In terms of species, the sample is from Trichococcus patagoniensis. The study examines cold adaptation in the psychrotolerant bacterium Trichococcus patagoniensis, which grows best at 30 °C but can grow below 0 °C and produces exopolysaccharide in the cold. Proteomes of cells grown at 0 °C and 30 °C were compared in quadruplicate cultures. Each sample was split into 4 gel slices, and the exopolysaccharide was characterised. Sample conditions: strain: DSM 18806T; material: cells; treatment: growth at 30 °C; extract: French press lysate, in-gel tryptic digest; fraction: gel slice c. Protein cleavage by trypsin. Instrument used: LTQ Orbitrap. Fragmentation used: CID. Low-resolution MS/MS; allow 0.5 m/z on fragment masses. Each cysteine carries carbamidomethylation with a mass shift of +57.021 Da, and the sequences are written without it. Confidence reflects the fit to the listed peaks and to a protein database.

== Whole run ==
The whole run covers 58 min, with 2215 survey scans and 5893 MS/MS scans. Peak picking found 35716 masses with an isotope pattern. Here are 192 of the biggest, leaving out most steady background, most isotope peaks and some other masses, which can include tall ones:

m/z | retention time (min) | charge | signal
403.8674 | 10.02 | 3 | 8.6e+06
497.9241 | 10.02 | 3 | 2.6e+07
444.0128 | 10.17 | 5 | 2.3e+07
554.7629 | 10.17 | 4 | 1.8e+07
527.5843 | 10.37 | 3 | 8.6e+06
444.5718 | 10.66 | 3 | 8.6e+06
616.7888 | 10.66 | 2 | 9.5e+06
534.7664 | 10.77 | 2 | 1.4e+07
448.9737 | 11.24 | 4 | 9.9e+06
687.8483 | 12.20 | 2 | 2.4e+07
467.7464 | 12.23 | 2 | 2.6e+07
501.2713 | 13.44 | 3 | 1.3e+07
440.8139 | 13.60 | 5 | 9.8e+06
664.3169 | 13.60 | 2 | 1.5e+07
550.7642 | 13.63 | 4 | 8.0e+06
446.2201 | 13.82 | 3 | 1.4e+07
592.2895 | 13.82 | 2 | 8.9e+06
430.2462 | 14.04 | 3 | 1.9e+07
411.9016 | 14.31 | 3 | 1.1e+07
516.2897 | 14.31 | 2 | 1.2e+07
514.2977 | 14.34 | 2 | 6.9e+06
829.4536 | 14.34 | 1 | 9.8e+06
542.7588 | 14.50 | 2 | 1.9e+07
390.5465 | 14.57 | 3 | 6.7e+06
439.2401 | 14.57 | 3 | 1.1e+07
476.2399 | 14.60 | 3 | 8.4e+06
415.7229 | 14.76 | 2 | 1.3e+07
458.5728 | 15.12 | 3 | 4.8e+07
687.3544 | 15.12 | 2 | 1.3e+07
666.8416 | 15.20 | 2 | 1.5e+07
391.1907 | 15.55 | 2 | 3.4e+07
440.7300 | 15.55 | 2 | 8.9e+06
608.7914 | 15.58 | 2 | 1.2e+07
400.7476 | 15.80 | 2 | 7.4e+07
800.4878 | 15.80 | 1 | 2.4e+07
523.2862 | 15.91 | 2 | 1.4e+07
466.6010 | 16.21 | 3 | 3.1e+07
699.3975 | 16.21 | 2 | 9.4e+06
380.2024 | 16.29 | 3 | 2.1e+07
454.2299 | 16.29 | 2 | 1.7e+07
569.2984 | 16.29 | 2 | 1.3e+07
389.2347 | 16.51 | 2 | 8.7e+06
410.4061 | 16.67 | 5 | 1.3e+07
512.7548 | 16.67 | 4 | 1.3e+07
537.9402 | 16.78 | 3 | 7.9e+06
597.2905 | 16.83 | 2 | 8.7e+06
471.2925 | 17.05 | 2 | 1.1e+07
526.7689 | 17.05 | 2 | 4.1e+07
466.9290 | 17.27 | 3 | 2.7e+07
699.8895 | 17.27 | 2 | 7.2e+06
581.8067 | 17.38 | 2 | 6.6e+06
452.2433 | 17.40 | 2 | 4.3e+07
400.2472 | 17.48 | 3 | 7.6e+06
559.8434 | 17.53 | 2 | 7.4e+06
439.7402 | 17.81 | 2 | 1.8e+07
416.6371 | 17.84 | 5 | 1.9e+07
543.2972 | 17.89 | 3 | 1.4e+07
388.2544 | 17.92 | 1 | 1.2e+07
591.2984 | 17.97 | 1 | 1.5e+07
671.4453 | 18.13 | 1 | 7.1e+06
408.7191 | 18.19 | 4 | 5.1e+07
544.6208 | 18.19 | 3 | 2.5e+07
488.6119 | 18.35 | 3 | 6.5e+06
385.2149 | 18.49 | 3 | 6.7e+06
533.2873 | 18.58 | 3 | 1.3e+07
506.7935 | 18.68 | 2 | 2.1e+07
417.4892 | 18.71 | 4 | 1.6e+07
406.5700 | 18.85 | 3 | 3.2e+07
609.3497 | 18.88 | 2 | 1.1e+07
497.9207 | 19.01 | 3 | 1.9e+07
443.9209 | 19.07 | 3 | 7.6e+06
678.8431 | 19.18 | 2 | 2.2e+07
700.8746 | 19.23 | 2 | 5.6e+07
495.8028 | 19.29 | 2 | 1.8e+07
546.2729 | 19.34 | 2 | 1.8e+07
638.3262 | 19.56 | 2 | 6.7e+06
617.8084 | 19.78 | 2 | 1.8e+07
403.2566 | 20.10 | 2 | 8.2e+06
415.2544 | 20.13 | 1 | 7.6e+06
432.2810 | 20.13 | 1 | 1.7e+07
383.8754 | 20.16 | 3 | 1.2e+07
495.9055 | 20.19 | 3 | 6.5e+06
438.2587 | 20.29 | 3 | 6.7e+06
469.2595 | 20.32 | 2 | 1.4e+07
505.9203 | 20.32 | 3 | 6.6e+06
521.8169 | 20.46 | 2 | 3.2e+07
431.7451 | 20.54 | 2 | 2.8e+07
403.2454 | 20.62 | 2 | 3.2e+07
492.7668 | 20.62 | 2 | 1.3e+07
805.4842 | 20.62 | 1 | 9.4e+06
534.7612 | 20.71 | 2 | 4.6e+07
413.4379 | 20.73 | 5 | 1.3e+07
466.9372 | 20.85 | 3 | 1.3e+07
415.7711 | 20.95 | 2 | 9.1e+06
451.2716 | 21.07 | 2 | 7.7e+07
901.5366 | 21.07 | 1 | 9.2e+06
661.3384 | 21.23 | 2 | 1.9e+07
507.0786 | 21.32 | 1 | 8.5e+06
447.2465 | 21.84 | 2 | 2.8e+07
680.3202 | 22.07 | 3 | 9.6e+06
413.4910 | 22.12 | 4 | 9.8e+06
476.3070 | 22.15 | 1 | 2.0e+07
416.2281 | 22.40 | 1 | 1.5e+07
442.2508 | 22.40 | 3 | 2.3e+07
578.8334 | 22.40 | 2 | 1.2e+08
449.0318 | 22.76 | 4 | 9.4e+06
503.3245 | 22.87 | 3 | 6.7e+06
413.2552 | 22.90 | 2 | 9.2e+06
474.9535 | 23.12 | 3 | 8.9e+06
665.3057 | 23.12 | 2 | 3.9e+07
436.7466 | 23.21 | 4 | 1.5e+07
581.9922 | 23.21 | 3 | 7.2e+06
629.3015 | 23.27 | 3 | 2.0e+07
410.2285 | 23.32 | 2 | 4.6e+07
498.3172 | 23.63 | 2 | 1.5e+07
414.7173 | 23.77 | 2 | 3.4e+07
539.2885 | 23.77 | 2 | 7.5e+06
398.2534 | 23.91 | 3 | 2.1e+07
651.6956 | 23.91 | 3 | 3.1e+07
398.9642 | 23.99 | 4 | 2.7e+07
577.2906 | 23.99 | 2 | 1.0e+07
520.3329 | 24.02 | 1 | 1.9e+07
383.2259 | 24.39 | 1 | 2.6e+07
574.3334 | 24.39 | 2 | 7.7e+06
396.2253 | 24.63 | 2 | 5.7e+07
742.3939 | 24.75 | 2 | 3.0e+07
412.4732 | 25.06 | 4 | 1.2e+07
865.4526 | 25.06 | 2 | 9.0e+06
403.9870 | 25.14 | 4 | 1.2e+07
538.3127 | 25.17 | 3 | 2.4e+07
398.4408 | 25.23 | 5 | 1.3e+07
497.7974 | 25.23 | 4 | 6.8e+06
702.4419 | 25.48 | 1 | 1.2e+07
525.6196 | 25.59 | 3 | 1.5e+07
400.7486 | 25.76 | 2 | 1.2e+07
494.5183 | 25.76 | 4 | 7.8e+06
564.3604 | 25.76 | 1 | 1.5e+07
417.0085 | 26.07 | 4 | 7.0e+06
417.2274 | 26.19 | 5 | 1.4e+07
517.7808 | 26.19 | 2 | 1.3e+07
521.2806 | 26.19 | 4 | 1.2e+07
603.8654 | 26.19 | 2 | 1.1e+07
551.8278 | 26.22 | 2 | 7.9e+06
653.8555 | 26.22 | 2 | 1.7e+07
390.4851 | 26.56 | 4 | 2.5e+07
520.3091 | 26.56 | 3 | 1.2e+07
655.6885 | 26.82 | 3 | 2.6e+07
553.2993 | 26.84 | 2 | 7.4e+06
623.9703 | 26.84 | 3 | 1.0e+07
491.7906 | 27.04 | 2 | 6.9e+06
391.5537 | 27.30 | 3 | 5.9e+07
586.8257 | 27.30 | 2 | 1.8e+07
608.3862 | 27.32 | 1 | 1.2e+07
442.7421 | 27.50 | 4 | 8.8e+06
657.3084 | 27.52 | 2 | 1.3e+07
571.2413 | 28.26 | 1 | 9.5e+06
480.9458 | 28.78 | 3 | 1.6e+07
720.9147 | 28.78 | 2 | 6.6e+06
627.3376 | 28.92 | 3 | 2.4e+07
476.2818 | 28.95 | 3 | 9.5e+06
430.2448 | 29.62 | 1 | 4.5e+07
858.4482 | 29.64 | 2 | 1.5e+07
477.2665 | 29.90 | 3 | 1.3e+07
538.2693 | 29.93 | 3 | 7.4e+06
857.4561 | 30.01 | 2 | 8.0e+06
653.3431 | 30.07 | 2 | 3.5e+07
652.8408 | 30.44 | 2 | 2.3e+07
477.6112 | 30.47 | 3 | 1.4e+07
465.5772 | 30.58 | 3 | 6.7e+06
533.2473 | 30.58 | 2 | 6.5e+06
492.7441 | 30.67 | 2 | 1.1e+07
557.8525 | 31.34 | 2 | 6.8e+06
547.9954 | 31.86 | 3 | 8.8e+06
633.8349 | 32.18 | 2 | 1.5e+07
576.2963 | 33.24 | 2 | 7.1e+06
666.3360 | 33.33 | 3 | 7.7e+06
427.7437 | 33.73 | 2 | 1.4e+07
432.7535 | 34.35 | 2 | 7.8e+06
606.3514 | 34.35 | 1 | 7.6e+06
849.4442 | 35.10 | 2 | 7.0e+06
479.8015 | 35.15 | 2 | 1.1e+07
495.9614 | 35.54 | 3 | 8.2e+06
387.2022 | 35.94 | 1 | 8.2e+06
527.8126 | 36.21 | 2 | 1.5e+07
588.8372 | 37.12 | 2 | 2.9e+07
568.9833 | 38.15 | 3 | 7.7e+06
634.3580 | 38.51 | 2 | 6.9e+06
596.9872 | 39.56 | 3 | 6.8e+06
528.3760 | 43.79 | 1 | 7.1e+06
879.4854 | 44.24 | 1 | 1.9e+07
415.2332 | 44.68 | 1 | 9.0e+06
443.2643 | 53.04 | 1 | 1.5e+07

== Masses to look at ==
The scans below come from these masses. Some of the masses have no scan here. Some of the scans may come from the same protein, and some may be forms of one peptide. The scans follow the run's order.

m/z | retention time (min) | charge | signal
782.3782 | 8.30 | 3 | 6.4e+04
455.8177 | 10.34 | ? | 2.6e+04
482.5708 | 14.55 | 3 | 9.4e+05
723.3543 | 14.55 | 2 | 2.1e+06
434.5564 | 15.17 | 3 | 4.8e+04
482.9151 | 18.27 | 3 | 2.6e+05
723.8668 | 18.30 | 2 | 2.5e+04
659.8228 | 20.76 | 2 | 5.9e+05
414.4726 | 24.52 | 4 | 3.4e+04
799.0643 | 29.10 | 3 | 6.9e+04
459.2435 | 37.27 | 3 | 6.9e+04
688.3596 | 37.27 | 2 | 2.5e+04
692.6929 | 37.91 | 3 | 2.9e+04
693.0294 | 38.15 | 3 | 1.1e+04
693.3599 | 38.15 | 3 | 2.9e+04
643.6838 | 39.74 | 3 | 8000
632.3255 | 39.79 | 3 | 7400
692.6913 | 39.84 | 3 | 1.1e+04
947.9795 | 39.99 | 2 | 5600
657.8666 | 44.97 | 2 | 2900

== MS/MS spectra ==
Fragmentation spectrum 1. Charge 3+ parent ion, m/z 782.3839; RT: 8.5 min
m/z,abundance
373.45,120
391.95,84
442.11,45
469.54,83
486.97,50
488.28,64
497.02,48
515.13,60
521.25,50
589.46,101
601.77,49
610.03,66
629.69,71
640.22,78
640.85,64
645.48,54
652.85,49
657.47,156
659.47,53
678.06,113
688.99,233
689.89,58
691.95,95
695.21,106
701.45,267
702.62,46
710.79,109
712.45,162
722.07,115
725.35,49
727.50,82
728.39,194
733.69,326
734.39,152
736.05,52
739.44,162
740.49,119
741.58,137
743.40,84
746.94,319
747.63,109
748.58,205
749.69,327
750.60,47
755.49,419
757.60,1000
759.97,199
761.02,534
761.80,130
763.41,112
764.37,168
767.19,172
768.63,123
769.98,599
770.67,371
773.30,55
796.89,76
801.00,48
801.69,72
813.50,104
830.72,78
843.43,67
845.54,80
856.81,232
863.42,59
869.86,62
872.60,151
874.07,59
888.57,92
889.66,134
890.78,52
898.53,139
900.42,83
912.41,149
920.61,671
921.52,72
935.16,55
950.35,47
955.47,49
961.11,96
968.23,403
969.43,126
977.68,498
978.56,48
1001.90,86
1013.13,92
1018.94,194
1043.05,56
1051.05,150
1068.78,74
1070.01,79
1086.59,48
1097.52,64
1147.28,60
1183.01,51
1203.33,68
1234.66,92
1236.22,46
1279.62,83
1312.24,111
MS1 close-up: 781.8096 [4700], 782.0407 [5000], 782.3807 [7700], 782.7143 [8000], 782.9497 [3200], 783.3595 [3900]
Annotation: none made
Proposed sequence: no peptide assigned

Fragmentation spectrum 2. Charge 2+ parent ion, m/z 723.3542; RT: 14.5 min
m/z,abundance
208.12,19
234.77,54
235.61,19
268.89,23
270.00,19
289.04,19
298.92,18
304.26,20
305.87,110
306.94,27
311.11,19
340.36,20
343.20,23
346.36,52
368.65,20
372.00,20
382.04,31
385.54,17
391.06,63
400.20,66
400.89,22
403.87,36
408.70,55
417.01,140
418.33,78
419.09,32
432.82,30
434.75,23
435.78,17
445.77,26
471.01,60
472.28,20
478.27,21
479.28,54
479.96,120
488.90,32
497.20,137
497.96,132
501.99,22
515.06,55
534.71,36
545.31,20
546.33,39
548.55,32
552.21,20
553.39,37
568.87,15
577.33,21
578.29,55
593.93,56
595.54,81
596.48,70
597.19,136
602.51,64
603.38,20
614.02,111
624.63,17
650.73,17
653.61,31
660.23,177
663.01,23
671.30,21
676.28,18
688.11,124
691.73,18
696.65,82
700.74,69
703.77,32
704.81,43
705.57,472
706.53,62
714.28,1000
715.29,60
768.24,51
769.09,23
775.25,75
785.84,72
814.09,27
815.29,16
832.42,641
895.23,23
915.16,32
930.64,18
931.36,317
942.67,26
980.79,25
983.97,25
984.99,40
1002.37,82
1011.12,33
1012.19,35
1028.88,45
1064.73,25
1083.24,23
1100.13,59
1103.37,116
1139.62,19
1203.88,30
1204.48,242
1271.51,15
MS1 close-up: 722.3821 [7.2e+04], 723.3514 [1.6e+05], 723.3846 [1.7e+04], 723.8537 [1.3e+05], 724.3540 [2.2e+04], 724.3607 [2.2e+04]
Annotation: y5 at 546.33, y7 at 660.23, y8 at 775.25, y9 at 832.42, y10 at 931.36, y11 at 1002.37, y12 at 1103.37, y13 at 1204.48, b3 at 343.20, b7 at 671.30, b14 at 1271.51, y4-NH3 at 400.20, b5-H2O at 497.20, b6-NH3 at 597.19, b8-H2O at 768.24, y4 or y9 2+ at 417.01, precursor-H2O 2+ at 714.28, b8-H2O isotope at 769.09
Proposed sequence: QITTAVGDGGEAGNR (confidence 99%)
Protein: Thioredoxin reductase (C8U37_106132, A0A2T5IMF8)

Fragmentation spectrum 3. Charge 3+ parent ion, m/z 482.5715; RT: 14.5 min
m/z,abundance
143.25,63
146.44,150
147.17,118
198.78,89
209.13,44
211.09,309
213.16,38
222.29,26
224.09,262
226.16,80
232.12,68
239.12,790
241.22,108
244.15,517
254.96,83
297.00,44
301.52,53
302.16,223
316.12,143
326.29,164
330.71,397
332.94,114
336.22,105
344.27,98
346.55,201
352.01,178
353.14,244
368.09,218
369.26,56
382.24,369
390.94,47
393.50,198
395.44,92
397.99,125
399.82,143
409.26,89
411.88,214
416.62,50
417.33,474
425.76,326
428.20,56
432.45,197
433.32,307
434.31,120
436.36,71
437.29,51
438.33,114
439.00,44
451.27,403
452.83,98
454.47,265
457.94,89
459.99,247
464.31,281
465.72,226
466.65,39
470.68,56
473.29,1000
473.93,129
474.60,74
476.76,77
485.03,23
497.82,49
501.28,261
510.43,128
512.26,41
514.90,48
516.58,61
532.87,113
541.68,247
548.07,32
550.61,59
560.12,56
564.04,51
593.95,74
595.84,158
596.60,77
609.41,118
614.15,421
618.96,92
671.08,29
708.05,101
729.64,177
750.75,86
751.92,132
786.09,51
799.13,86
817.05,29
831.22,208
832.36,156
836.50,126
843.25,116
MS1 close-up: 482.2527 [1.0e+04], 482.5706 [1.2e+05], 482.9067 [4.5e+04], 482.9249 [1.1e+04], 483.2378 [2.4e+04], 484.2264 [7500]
Annotation: y4 at 417.33, y7 2+ at 330.71, b7 2+ at 336.22, b3-NH3 at 326.29
Proposed sequence: QITTAVGDGGEAGNR (confidence 98%)
Protein: Thioredoxin reductase (C8U37_106132, A0A2T5IMF8)

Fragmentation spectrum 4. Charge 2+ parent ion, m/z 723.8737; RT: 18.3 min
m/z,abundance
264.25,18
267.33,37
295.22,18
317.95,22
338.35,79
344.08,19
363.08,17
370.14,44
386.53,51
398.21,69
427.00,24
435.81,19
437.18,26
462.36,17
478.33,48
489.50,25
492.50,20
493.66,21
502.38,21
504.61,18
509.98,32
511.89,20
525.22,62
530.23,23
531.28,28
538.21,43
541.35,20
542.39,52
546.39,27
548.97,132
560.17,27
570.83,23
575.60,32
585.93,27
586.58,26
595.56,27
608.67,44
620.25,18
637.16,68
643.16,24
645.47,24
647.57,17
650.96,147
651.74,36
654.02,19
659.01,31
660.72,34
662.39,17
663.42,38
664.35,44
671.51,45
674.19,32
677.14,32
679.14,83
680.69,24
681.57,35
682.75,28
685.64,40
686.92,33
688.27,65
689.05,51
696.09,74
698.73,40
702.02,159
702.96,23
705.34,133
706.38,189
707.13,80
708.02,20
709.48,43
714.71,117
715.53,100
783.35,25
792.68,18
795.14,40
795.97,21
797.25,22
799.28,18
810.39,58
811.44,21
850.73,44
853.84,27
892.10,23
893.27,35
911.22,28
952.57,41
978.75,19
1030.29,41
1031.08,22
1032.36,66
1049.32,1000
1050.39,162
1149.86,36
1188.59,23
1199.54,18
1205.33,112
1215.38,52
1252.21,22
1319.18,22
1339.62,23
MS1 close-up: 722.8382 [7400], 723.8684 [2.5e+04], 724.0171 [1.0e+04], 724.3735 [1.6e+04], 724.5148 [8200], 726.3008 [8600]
Annotation: y5 at 637.16, y9 at 1049.32, y11 at 1205.33, b4 at 398.21, b8 at 810.39, b11 at 1215.38, y9-NH3 at 1032.36, y12-H2O 2+ at 650.96, a4 at 370.14, precursor-H2O 2+ at 714.71, b8 isotope at 811.44, y9 isotope at 1050.39
Proposed sequence: KLGVPGEEQYNGR (confidence 99%)
Protein: Thioredoxin reductase (C8U37_106132, A0A2T5IMF8)

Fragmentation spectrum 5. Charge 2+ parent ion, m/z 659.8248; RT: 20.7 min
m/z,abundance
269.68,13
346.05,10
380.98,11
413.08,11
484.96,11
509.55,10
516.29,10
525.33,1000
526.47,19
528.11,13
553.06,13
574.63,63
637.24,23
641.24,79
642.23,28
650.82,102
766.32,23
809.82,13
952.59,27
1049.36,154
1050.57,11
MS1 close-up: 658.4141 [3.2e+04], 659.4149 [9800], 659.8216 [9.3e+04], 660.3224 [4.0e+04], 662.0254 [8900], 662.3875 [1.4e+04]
Annotation: y5 at 637.24, y6 at 766.32, y9 at 1049.36, y9 2+ at 525.33, y10 2+ at 574.63, precursor-H2O 2+ at 650.82
Proposed sequence: LGVPGEEQYNGR (confidence 99%)
Protein: Thioredoxin reductase (C8U37_106132, A0A2T5IMF8)

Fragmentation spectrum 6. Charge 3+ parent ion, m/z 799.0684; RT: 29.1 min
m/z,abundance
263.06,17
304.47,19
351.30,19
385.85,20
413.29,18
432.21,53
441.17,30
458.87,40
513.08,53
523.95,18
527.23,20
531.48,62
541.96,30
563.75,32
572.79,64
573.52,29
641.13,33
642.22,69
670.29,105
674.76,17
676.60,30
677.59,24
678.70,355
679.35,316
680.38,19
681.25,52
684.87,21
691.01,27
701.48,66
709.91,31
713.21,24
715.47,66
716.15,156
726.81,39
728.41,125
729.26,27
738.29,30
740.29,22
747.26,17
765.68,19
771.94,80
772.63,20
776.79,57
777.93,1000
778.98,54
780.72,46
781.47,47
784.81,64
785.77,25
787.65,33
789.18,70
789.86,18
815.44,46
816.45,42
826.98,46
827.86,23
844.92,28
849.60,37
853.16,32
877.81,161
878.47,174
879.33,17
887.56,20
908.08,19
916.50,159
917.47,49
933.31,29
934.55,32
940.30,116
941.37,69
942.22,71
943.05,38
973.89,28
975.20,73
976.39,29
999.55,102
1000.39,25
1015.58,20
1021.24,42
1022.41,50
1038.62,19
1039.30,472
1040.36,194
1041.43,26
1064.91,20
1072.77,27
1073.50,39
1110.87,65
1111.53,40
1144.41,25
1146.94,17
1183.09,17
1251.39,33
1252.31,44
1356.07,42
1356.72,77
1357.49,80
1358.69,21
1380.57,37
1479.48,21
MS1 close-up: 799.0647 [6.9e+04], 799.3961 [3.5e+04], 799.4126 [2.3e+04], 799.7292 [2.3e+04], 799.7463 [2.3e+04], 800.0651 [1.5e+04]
Annotation: y3 at 432.21, y6 at 701.48, y7 at 815.44, y8 at 916.50, y9 at 1015.58, y10 2+ at 572.79, y12 at 1356.72, y12 2+ at 678.70, y13 2+ at 728.41, y15 2+ at 849.60, y16 2+ at 877.81, y17 2+ at 942.22, y18 2+ at 999.55, y19 3+ at 716.15, b4 at 513.08, b5 at 641.13, b8 at 940.30, b9 at 1039.30, b11 at 1251.39, b12 at 1380.57, b12 2+ at 691.01, b13 2+ at 740.29, b6-NH3 at 681.25, b9-NH3 at 1022.41, y8 isotope at 917.47, b8 isotope at 941.37, b9 isotope at 1040.36
Proposed sequence: SYM[Oxidation]DKGELVPDEVTNGIVKER (confidence 99%)
Protein: Adenylate kinase (adk, A0A2T5IP74)

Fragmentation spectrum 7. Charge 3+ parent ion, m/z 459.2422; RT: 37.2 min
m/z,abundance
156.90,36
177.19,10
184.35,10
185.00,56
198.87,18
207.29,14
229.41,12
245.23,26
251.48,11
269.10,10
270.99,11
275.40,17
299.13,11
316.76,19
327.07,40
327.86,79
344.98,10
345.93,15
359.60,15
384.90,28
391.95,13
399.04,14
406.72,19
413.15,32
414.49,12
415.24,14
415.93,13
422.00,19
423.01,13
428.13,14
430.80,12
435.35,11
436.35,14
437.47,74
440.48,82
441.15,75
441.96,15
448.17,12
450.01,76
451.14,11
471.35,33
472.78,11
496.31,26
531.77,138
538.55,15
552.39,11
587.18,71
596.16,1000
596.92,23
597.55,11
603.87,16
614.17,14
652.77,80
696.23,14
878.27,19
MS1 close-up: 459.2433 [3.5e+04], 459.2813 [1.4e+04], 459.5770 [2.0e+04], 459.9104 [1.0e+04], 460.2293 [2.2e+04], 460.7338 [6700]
Annotation: y8 2+ at 496.31, y9 2+ at 531.77, y10 2+ at 596.16, y11 2+ at 652.77, b2 at 185.00, b4 at 384.90, y10-H2O 2+ at 587.18, a2 at 156.90
Proposed sequence: ALEAIMDELDKK (confidence 99%)
Protein: Adenylate kinase (adk, A0A2T5IP74)

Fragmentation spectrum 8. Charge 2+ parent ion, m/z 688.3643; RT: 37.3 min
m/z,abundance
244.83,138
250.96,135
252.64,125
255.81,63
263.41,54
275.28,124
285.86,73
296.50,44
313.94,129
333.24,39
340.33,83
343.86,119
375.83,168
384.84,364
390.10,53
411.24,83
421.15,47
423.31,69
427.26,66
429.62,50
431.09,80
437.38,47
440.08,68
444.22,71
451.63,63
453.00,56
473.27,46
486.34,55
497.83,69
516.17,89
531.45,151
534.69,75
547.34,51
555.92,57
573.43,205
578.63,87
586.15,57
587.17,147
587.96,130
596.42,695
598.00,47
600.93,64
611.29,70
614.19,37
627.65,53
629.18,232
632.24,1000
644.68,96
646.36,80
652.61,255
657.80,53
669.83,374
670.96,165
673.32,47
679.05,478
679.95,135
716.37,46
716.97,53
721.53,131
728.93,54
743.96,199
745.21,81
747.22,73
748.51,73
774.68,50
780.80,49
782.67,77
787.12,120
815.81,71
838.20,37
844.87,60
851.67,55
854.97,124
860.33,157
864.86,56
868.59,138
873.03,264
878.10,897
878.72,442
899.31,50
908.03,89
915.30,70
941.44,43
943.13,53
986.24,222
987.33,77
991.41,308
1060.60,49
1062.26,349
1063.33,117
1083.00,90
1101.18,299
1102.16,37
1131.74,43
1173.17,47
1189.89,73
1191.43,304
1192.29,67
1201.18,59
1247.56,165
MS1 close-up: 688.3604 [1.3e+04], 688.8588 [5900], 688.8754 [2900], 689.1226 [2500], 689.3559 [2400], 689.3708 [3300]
Same neutral mass as scan 7, in a different charge state and at about the same time. Shared peaks include that scan's b4, y9 2+, y10 2+ and y11 2+.
Annotation: y3 at 390.10, y5 at 632.24, y6 at 747.22, y7 at 878.10, y8 at 991.41, y9 at 1062.26, y9 2+ at 531.45, y10 at 1191.43, y10 2+ at 596.42, y11 2+ at 652.61, b3 at 313.94, b4 at 384.84, b6 at 629.18, b7 at 743.96, b8 at 873.03, b9 at 986.24, b10 at 1101.18, y5-H2O at 614.19, a3 at 285.86, precursor-H2O 2+ at 679.05, b9 isotope at 987.33, y9 isotope at 1063.33, b10 isotope at 1102.16, y10 isotope at 1192.29
Proposed sequence: ALEAIMDELDKK (confidence 99%)
Protein: Adenylate kinase (adk, A0A2T5IP74)

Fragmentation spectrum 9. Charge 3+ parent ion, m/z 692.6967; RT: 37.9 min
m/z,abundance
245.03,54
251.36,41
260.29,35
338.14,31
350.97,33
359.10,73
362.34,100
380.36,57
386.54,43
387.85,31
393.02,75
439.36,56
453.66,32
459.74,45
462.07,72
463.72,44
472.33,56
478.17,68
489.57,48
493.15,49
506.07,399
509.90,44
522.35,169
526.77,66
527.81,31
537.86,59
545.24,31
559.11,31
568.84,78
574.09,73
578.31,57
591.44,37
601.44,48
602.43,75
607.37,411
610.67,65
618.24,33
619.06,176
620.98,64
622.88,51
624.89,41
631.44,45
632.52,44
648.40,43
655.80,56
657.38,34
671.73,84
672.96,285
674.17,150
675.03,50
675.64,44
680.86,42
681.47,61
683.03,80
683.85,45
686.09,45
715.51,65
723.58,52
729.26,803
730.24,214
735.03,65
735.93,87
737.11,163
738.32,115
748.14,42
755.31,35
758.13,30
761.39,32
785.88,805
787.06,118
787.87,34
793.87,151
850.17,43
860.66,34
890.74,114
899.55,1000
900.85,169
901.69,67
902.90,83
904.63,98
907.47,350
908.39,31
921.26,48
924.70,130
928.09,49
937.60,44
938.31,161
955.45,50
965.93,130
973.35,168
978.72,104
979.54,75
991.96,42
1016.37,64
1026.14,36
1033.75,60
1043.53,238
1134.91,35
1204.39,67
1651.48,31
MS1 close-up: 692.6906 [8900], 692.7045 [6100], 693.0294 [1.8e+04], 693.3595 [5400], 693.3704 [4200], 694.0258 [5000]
Annotation: y7 at 761.39, y11 at 1043.53, y11 2+ at 522.35, y13 2+ at 607.37, y14 2+ at 672.96, y15 2+ at 729.26, y16 2+ at 785.88, y18 2+ at 899.55, y19 2+ at 973.35, b3 at 393.02, b4 at 506.07, b5 at 619.06, b18 2+ at 900.85, b19 2+ at 965.93, b9-NH3 at 1016.37, y18-H2O 2+ or y18-NH3 2+ at 890.74
Proposed sequence: MM[Oxidation]NLIIMGLPGAGKGTQAEK (confidence 70%); else M[Oxidation]MNLIIMGLPGAGKGTQAEK (confidence 30%)
Protein: Adenylate kinase (adk, A0A2T5IP74)

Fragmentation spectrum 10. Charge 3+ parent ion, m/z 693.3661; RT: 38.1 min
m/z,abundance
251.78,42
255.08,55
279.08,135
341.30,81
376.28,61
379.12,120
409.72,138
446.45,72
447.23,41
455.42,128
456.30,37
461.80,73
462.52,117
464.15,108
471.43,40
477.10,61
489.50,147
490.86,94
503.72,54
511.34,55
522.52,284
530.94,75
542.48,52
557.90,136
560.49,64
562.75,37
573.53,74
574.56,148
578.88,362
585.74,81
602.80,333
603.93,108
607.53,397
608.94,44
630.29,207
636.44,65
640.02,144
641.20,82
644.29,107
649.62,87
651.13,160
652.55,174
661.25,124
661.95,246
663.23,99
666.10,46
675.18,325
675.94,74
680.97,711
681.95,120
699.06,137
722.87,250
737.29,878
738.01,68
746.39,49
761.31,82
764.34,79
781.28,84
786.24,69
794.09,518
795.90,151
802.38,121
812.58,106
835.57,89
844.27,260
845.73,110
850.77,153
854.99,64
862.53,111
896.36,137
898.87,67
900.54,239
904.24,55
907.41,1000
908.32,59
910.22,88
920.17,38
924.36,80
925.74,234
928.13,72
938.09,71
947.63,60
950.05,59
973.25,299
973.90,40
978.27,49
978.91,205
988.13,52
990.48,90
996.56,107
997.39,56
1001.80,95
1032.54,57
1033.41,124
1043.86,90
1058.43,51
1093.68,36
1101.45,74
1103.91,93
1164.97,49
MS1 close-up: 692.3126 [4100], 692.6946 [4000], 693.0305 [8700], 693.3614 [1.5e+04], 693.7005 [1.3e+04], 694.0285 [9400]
Annotation: y7 at 761.31, y8 2+ at 409.72, y11 2+ at 522.52, y12 2+ at 578.88, y13 2+ at 607.53, y14 2+ at 680.97, y15 2+ at 737.29, y16 2+ at 794.09, y17 2+ at 850.77, y18 2+ at 907.41, y19 2+ at 973.25, b9 at 1033.41, b14 2+ at 722.87
Proposed sequence: MMNLIIM[Oxidation]GLPGAGKGTQAEK picked at isotope +2 (confidence 98%)
Protein: Adenylate kinase (adk, A0A2T5IP74)

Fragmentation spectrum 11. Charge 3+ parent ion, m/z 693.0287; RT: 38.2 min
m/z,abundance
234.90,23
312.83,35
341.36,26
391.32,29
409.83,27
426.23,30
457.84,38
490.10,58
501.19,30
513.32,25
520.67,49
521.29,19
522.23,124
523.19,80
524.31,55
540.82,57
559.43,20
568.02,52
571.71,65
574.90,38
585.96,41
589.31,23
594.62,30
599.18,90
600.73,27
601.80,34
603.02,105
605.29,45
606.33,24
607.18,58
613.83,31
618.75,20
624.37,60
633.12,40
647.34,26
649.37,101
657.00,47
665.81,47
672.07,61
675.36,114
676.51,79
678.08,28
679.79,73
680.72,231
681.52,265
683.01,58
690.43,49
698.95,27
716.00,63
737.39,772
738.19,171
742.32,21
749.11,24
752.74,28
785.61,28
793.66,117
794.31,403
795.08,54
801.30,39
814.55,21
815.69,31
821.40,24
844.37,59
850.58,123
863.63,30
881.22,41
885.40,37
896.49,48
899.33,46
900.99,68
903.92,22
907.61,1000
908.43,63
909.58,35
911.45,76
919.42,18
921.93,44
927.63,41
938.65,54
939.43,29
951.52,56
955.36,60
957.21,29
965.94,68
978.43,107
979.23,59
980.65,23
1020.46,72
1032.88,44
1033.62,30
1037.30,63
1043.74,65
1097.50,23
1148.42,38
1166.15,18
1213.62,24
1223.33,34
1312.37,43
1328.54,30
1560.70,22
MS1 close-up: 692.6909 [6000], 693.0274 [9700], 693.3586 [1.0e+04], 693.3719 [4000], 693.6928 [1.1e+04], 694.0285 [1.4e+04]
Annotation: y6 at 633.12, y11 2+ at 522.23, y13 2+ at 607.18, y14 2+ at 680.72, y15 2+ at 737.39, y16 2+ at 794.31, y17 2+ at 850.58, y18 2+ at 907.61, b4 at 490.10, b5 at 603.02, b13-H2O 2+ at 649.37, a2 at 234.90, y18-H2O 3+ or y13-NH3 2+ at 599.18
Proposed sequence: MMNLIIM[Oxidation]GLPGAGKGTQAEK picked at isotope +1 (confidence 99%)
Protein: Adenylate kinase (adk, A0A2T5IP74)

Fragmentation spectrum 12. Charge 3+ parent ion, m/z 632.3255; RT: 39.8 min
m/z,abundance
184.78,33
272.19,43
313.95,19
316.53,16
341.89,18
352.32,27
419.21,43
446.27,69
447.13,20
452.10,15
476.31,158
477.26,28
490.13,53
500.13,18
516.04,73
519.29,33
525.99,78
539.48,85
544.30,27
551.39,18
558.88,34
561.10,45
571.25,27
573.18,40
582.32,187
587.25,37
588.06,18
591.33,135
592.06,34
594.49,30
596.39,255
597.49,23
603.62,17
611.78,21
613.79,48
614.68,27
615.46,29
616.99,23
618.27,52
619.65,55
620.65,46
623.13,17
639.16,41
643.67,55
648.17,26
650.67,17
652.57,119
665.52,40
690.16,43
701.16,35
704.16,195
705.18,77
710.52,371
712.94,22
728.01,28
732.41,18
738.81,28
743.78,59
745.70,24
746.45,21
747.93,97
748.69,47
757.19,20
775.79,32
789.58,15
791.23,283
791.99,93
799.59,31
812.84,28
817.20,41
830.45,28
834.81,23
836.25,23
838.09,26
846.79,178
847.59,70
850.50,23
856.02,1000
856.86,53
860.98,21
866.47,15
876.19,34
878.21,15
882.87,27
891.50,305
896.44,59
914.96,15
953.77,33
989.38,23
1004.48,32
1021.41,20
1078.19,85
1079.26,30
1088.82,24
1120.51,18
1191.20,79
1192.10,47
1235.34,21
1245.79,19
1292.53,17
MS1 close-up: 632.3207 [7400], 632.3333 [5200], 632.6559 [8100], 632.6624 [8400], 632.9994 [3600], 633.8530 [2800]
Annotation: y3 at 419.21, y4 at 476.31, y5 at 591.33, y6 at 704.16, y7 at 817.20, y9 at 1021.41, y12 2+ at 690.16, y13 2+ at 747.93, y14 2+ at 791.23, y15 2+ at 856.02, y16 2+ at 891.50, b5 at 516.04, b6 at 616.99, b10 at 1078.19, b10 2+ at 539.48, b11 2+ at 596.39, b12 2+ at 652.57, b13 2+ at 710.52, y15-H2O 2+ at 846.79, y4 isotope at 477.26, y6 isotope at 705.18, b10 isotope at 1079.26
Proposed sequence: LAESDTEKGFLLDGFPR (confidence 99%)
Protein: Adenylate kinase (adk, A0A2T5IP74)

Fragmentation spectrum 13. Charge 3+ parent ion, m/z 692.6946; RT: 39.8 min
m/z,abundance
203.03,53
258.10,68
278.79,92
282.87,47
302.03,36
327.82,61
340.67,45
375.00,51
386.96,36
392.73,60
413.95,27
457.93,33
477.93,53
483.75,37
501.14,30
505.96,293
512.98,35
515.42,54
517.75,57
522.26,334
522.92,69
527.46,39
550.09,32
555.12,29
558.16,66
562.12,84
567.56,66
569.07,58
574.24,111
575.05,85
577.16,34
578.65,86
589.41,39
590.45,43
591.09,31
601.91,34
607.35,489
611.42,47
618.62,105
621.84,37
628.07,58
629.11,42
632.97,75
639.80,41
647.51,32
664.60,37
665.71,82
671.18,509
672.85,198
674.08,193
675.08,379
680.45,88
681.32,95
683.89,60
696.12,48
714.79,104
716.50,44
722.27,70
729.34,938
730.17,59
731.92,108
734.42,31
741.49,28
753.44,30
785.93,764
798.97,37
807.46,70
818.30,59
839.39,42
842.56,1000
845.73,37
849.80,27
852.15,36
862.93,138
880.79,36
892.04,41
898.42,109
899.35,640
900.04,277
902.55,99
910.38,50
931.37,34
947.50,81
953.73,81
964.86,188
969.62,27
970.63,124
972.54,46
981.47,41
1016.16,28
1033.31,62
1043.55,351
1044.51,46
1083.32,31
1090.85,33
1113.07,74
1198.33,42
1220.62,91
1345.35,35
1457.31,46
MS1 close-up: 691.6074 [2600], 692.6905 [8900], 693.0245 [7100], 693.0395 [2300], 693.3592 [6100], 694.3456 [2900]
Annotation: y6 at 632.97, y8 at 818.30, y11 at 1043.55, y11 2+ at 522.26, y12 2+ at 578.65, y13 2+ at 607.35, y14 2+ at 672.85, y15 2+ at 729.34, y16 2+ at 785.93, y17 2+ at 842.56, y17 3+ at 562.12, y18 2+ at 899.35, y19 2+ at 964.86, b2 at 278.79, b3 at 392.73, b4 at 505.96, b6 at 731.92, b7 at 862.93, b9 at 1033.31, b14 2+ at 722.27, y11 isotope at 1044.51
Proposed sequence: M[Oxidation]MNLIIMGLPGAGKGTQAEK (confidence 80%); else MM[Oxidation]NLIIMGLPGAGKGTQAEK (confidence 15%)
Protein: Adenylate kinase (adk, A0A2T5IP74)

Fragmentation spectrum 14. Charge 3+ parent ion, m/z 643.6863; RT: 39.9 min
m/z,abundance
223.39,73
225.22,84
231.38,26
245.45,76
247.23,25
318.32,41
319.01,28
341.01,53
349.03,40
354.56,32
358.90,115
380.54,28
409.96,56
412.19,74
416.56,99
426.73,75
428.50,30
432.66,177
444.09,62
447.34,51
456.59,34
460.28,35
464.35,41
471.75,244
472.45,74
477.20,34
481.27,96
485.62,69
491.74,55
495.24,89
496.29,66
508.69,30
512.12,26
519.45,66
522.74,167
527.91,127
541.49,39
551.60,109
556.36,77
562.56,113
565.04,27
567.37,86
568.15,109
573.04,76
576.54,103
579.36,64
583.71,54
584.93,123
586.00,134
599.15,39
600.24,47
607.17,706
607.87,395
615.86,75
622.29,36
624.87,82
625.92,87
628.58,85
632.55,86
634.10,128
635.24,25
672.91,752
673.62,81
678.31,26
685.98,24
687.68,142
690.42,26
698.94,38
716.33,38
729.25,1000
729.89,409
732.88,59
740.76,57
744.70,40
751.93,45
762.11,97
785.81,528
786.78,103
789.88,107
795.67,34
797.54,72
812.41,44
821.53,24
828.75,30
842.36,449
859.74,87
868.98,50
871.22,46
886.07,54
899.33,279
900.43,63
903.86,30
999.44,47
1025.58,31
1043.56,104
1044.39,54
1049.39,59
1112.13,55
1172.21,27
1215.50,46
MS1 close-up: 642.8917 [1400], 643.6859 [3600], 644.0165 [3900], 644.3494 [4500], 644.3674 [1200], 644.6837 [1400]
Annotation: y11 at 1043.56, y11 2+ at 522.74, y13 2+ at 607.17, y14 2+ at 672.91, y15 2+ at 729.25, y16 2+ at 785.81, y17 2+ at 842.36, y18 2+ at 899.33, b6 at 716.33, b12 2+ at 584.93, b3-H2O at 341.01, b5-H2O at 567.37, b5-NH3 at 568.15, b3 or b6 2+ at 358.90, y11 isotope at 1044.39
Proposed sequence: MNLIIMGLPGAGKGTQAEK (confidence 99%)
Protein: Adenylate kinase (adk, A0A2T5IP74)

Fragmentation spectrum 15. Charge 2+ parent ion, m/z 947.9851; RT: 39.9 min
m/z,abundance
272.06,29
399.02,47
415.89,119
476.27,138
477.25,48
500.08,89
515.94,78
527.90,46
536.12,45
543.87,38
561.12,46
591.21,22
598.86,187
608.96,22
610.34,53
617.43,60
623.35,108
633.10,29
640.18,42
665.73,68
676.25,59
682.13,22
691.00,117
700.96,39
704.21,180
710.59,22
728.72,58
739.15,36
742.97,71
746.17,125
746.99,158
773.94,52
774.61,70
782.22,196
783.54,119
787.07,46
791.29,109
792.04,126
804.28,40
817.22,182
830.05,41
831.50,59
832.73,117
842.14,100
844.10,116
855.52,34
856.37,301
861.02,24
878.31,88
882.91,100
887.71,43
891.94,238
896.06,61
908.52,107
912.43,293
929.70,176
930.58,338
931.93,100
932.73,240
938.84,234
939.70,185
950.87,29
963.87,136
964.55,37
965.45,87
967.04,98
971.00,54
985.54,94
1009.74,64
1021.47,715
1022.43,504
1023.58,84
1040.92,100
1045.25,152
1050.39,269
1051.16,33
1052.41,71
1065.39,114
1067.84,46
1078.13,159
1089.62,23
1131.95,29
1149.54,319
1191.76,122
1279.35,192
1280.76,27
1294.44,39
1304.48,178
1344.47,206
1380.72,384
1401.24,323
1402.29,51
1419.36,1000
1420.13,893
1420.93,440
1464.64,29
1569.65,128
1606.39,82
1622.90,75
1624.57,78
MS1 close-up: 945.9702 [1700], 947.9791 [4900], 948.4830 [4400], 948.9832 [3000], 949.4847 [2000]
The same neutral mass as scan 12, in a different charge state and at about the same time. Shared peaks include scan 12's b5, b10, y4, y5, y6, y7, y9 and y14 2+.
Annotation: y2 at 272.06, y4 at 476.27, y5 at 591.21, y6 at 704.21, y7 at 817.22, y8 at 964.55, y9 at 1021.47, y10 at 1149.54, y14 2+ at 791.29, b5 at 515.94, b7 at 746.17, b10 at 1078.13, b12 at 1304.48, b13 at 1419.36, a10 at 1050.39, y15 2+ or b8-H2O at 856.37, precursor-H2O 2+ at 938.84, y4 isotope at 477.25, y9 isotope at 1022.43
Proposed sequence: LAESDTEKGFLLDGFPR (confidence 99%)
Protein: Adenylate kinase (adk, A0A2T5IP74)

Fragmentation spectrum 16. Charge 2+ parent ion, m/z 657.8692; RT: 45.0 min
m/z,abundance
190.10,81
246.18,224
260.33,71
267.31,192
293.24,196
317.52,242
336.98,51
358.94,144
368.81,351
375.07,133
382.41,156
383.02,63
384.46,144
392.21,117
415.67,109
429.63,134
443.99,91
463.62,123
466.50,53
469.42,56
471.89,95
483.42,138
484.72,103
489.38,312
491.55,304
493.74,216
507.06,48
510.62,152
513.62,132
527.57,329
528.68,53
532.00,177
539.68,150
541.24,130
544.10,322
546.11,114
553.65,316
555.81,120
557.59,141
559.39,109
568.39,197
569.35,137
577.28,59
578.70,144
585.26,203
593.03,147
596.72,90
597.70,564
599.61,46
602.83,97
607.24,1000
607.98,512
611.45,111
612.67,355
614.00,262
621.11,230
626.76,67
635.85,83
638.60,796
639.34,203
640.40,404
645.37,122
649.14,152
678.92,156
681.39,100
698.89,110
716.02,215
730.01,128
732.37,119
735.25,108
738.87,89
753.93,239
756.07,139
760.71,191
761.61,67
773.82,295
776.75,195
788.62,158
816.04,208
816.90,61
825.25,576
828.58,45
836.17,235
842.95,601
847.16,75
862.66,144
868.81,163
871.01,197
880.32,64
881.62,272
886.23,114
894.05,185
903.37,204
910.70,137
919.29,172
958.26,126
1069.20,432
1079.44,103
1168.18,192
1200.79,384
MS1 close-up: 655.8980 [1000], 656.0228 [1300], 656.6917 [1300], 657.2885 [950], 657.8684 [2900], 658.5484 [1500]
Annotation: y7 at 599.61, b2 at 246.18, b5 at 585.26, b5-NH3 at 568.39, precursor-H2O 2+ at 649.14
Proposed sequence: MNLIIMGLPGAGK (confidence 90%)
Protein: Adenylate kinase (adk, A0A2T5IP74)

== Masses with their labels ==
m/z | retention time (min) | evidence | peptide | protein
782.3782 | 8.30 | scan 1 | unknown | -
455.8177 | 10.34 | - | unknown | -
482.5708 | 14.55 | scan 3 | QITTAVGDGGEAGNR | Thioredoxin reductase (A0A2T5IMF8)
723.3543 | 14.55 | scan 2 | QITTAVGDGGEAGNR | Thioredoxin reductase (A0A2T5IMF8)
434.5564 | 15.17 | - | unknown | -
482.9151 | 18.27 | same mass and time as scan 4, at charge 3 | KLGVPGEEQYNGR | Thioredoxin reductase (A0A2T5IMF8)
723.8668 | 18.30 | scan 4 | KLGVPGEEQYNGR | Thioredoxin reductase (A0A2T5IMF8)
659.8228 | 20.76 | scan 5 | LGVPGEEQYNGR | Thioredoxin reductase (A0A2T5IMF8)
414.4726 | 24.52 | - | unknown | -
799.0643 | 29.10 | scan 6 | SYM[Oxidation]DKGELVPDEVTNGIVKER | adk
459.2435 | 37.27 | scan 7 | ALEAIMDELDKK | adk
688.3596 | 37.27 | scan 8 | ALEAIMDELDKK | adk
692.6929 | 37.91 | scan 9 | MM[Oxidation]NLIIMGLPGAGKGTQAEK (site uncertain) | adk
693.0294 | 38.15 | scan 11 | MMNLIIM[Oxidation]GLPGAGKGTQAEK picked at isotope +1 | adk
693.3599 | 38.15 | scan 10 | MMNLIIM[Oxidation]GLPGAGKGTQAEK picked at isotope +2 | adk
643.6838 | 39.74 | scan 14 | MNLIIMGLPGAGKGTQAEK | adk
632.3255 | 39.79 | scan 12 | LAESDTEKGFLLDGFPR | adk
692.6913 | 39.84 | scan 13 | M[Oxidation]MNLIIMGLPGAGKGTQAEK (site uncertain) | adk
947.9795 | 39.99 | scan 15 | LAESDTEKGFLLDGFPR | adk
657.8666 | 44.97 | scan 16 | MNLIIMGLPGAGK | adk

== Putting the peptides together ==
- Scans 2, 3, 4 and 5: 3 peptides of Thioredoxin reductase (C8U37_106132, A0A2T5IMF8). These scans cover residues 119-131 and 286-300 of its 323 residues.
- Scans 6, 7, 8, 9, 10, 11, 12, 13, 14, 15 and 16: 6 peptides of Adenylate kinase (adk, A0A2T5IP74). These scans cover residues 1-20, 52-89 and 96-107 of its 215 residues.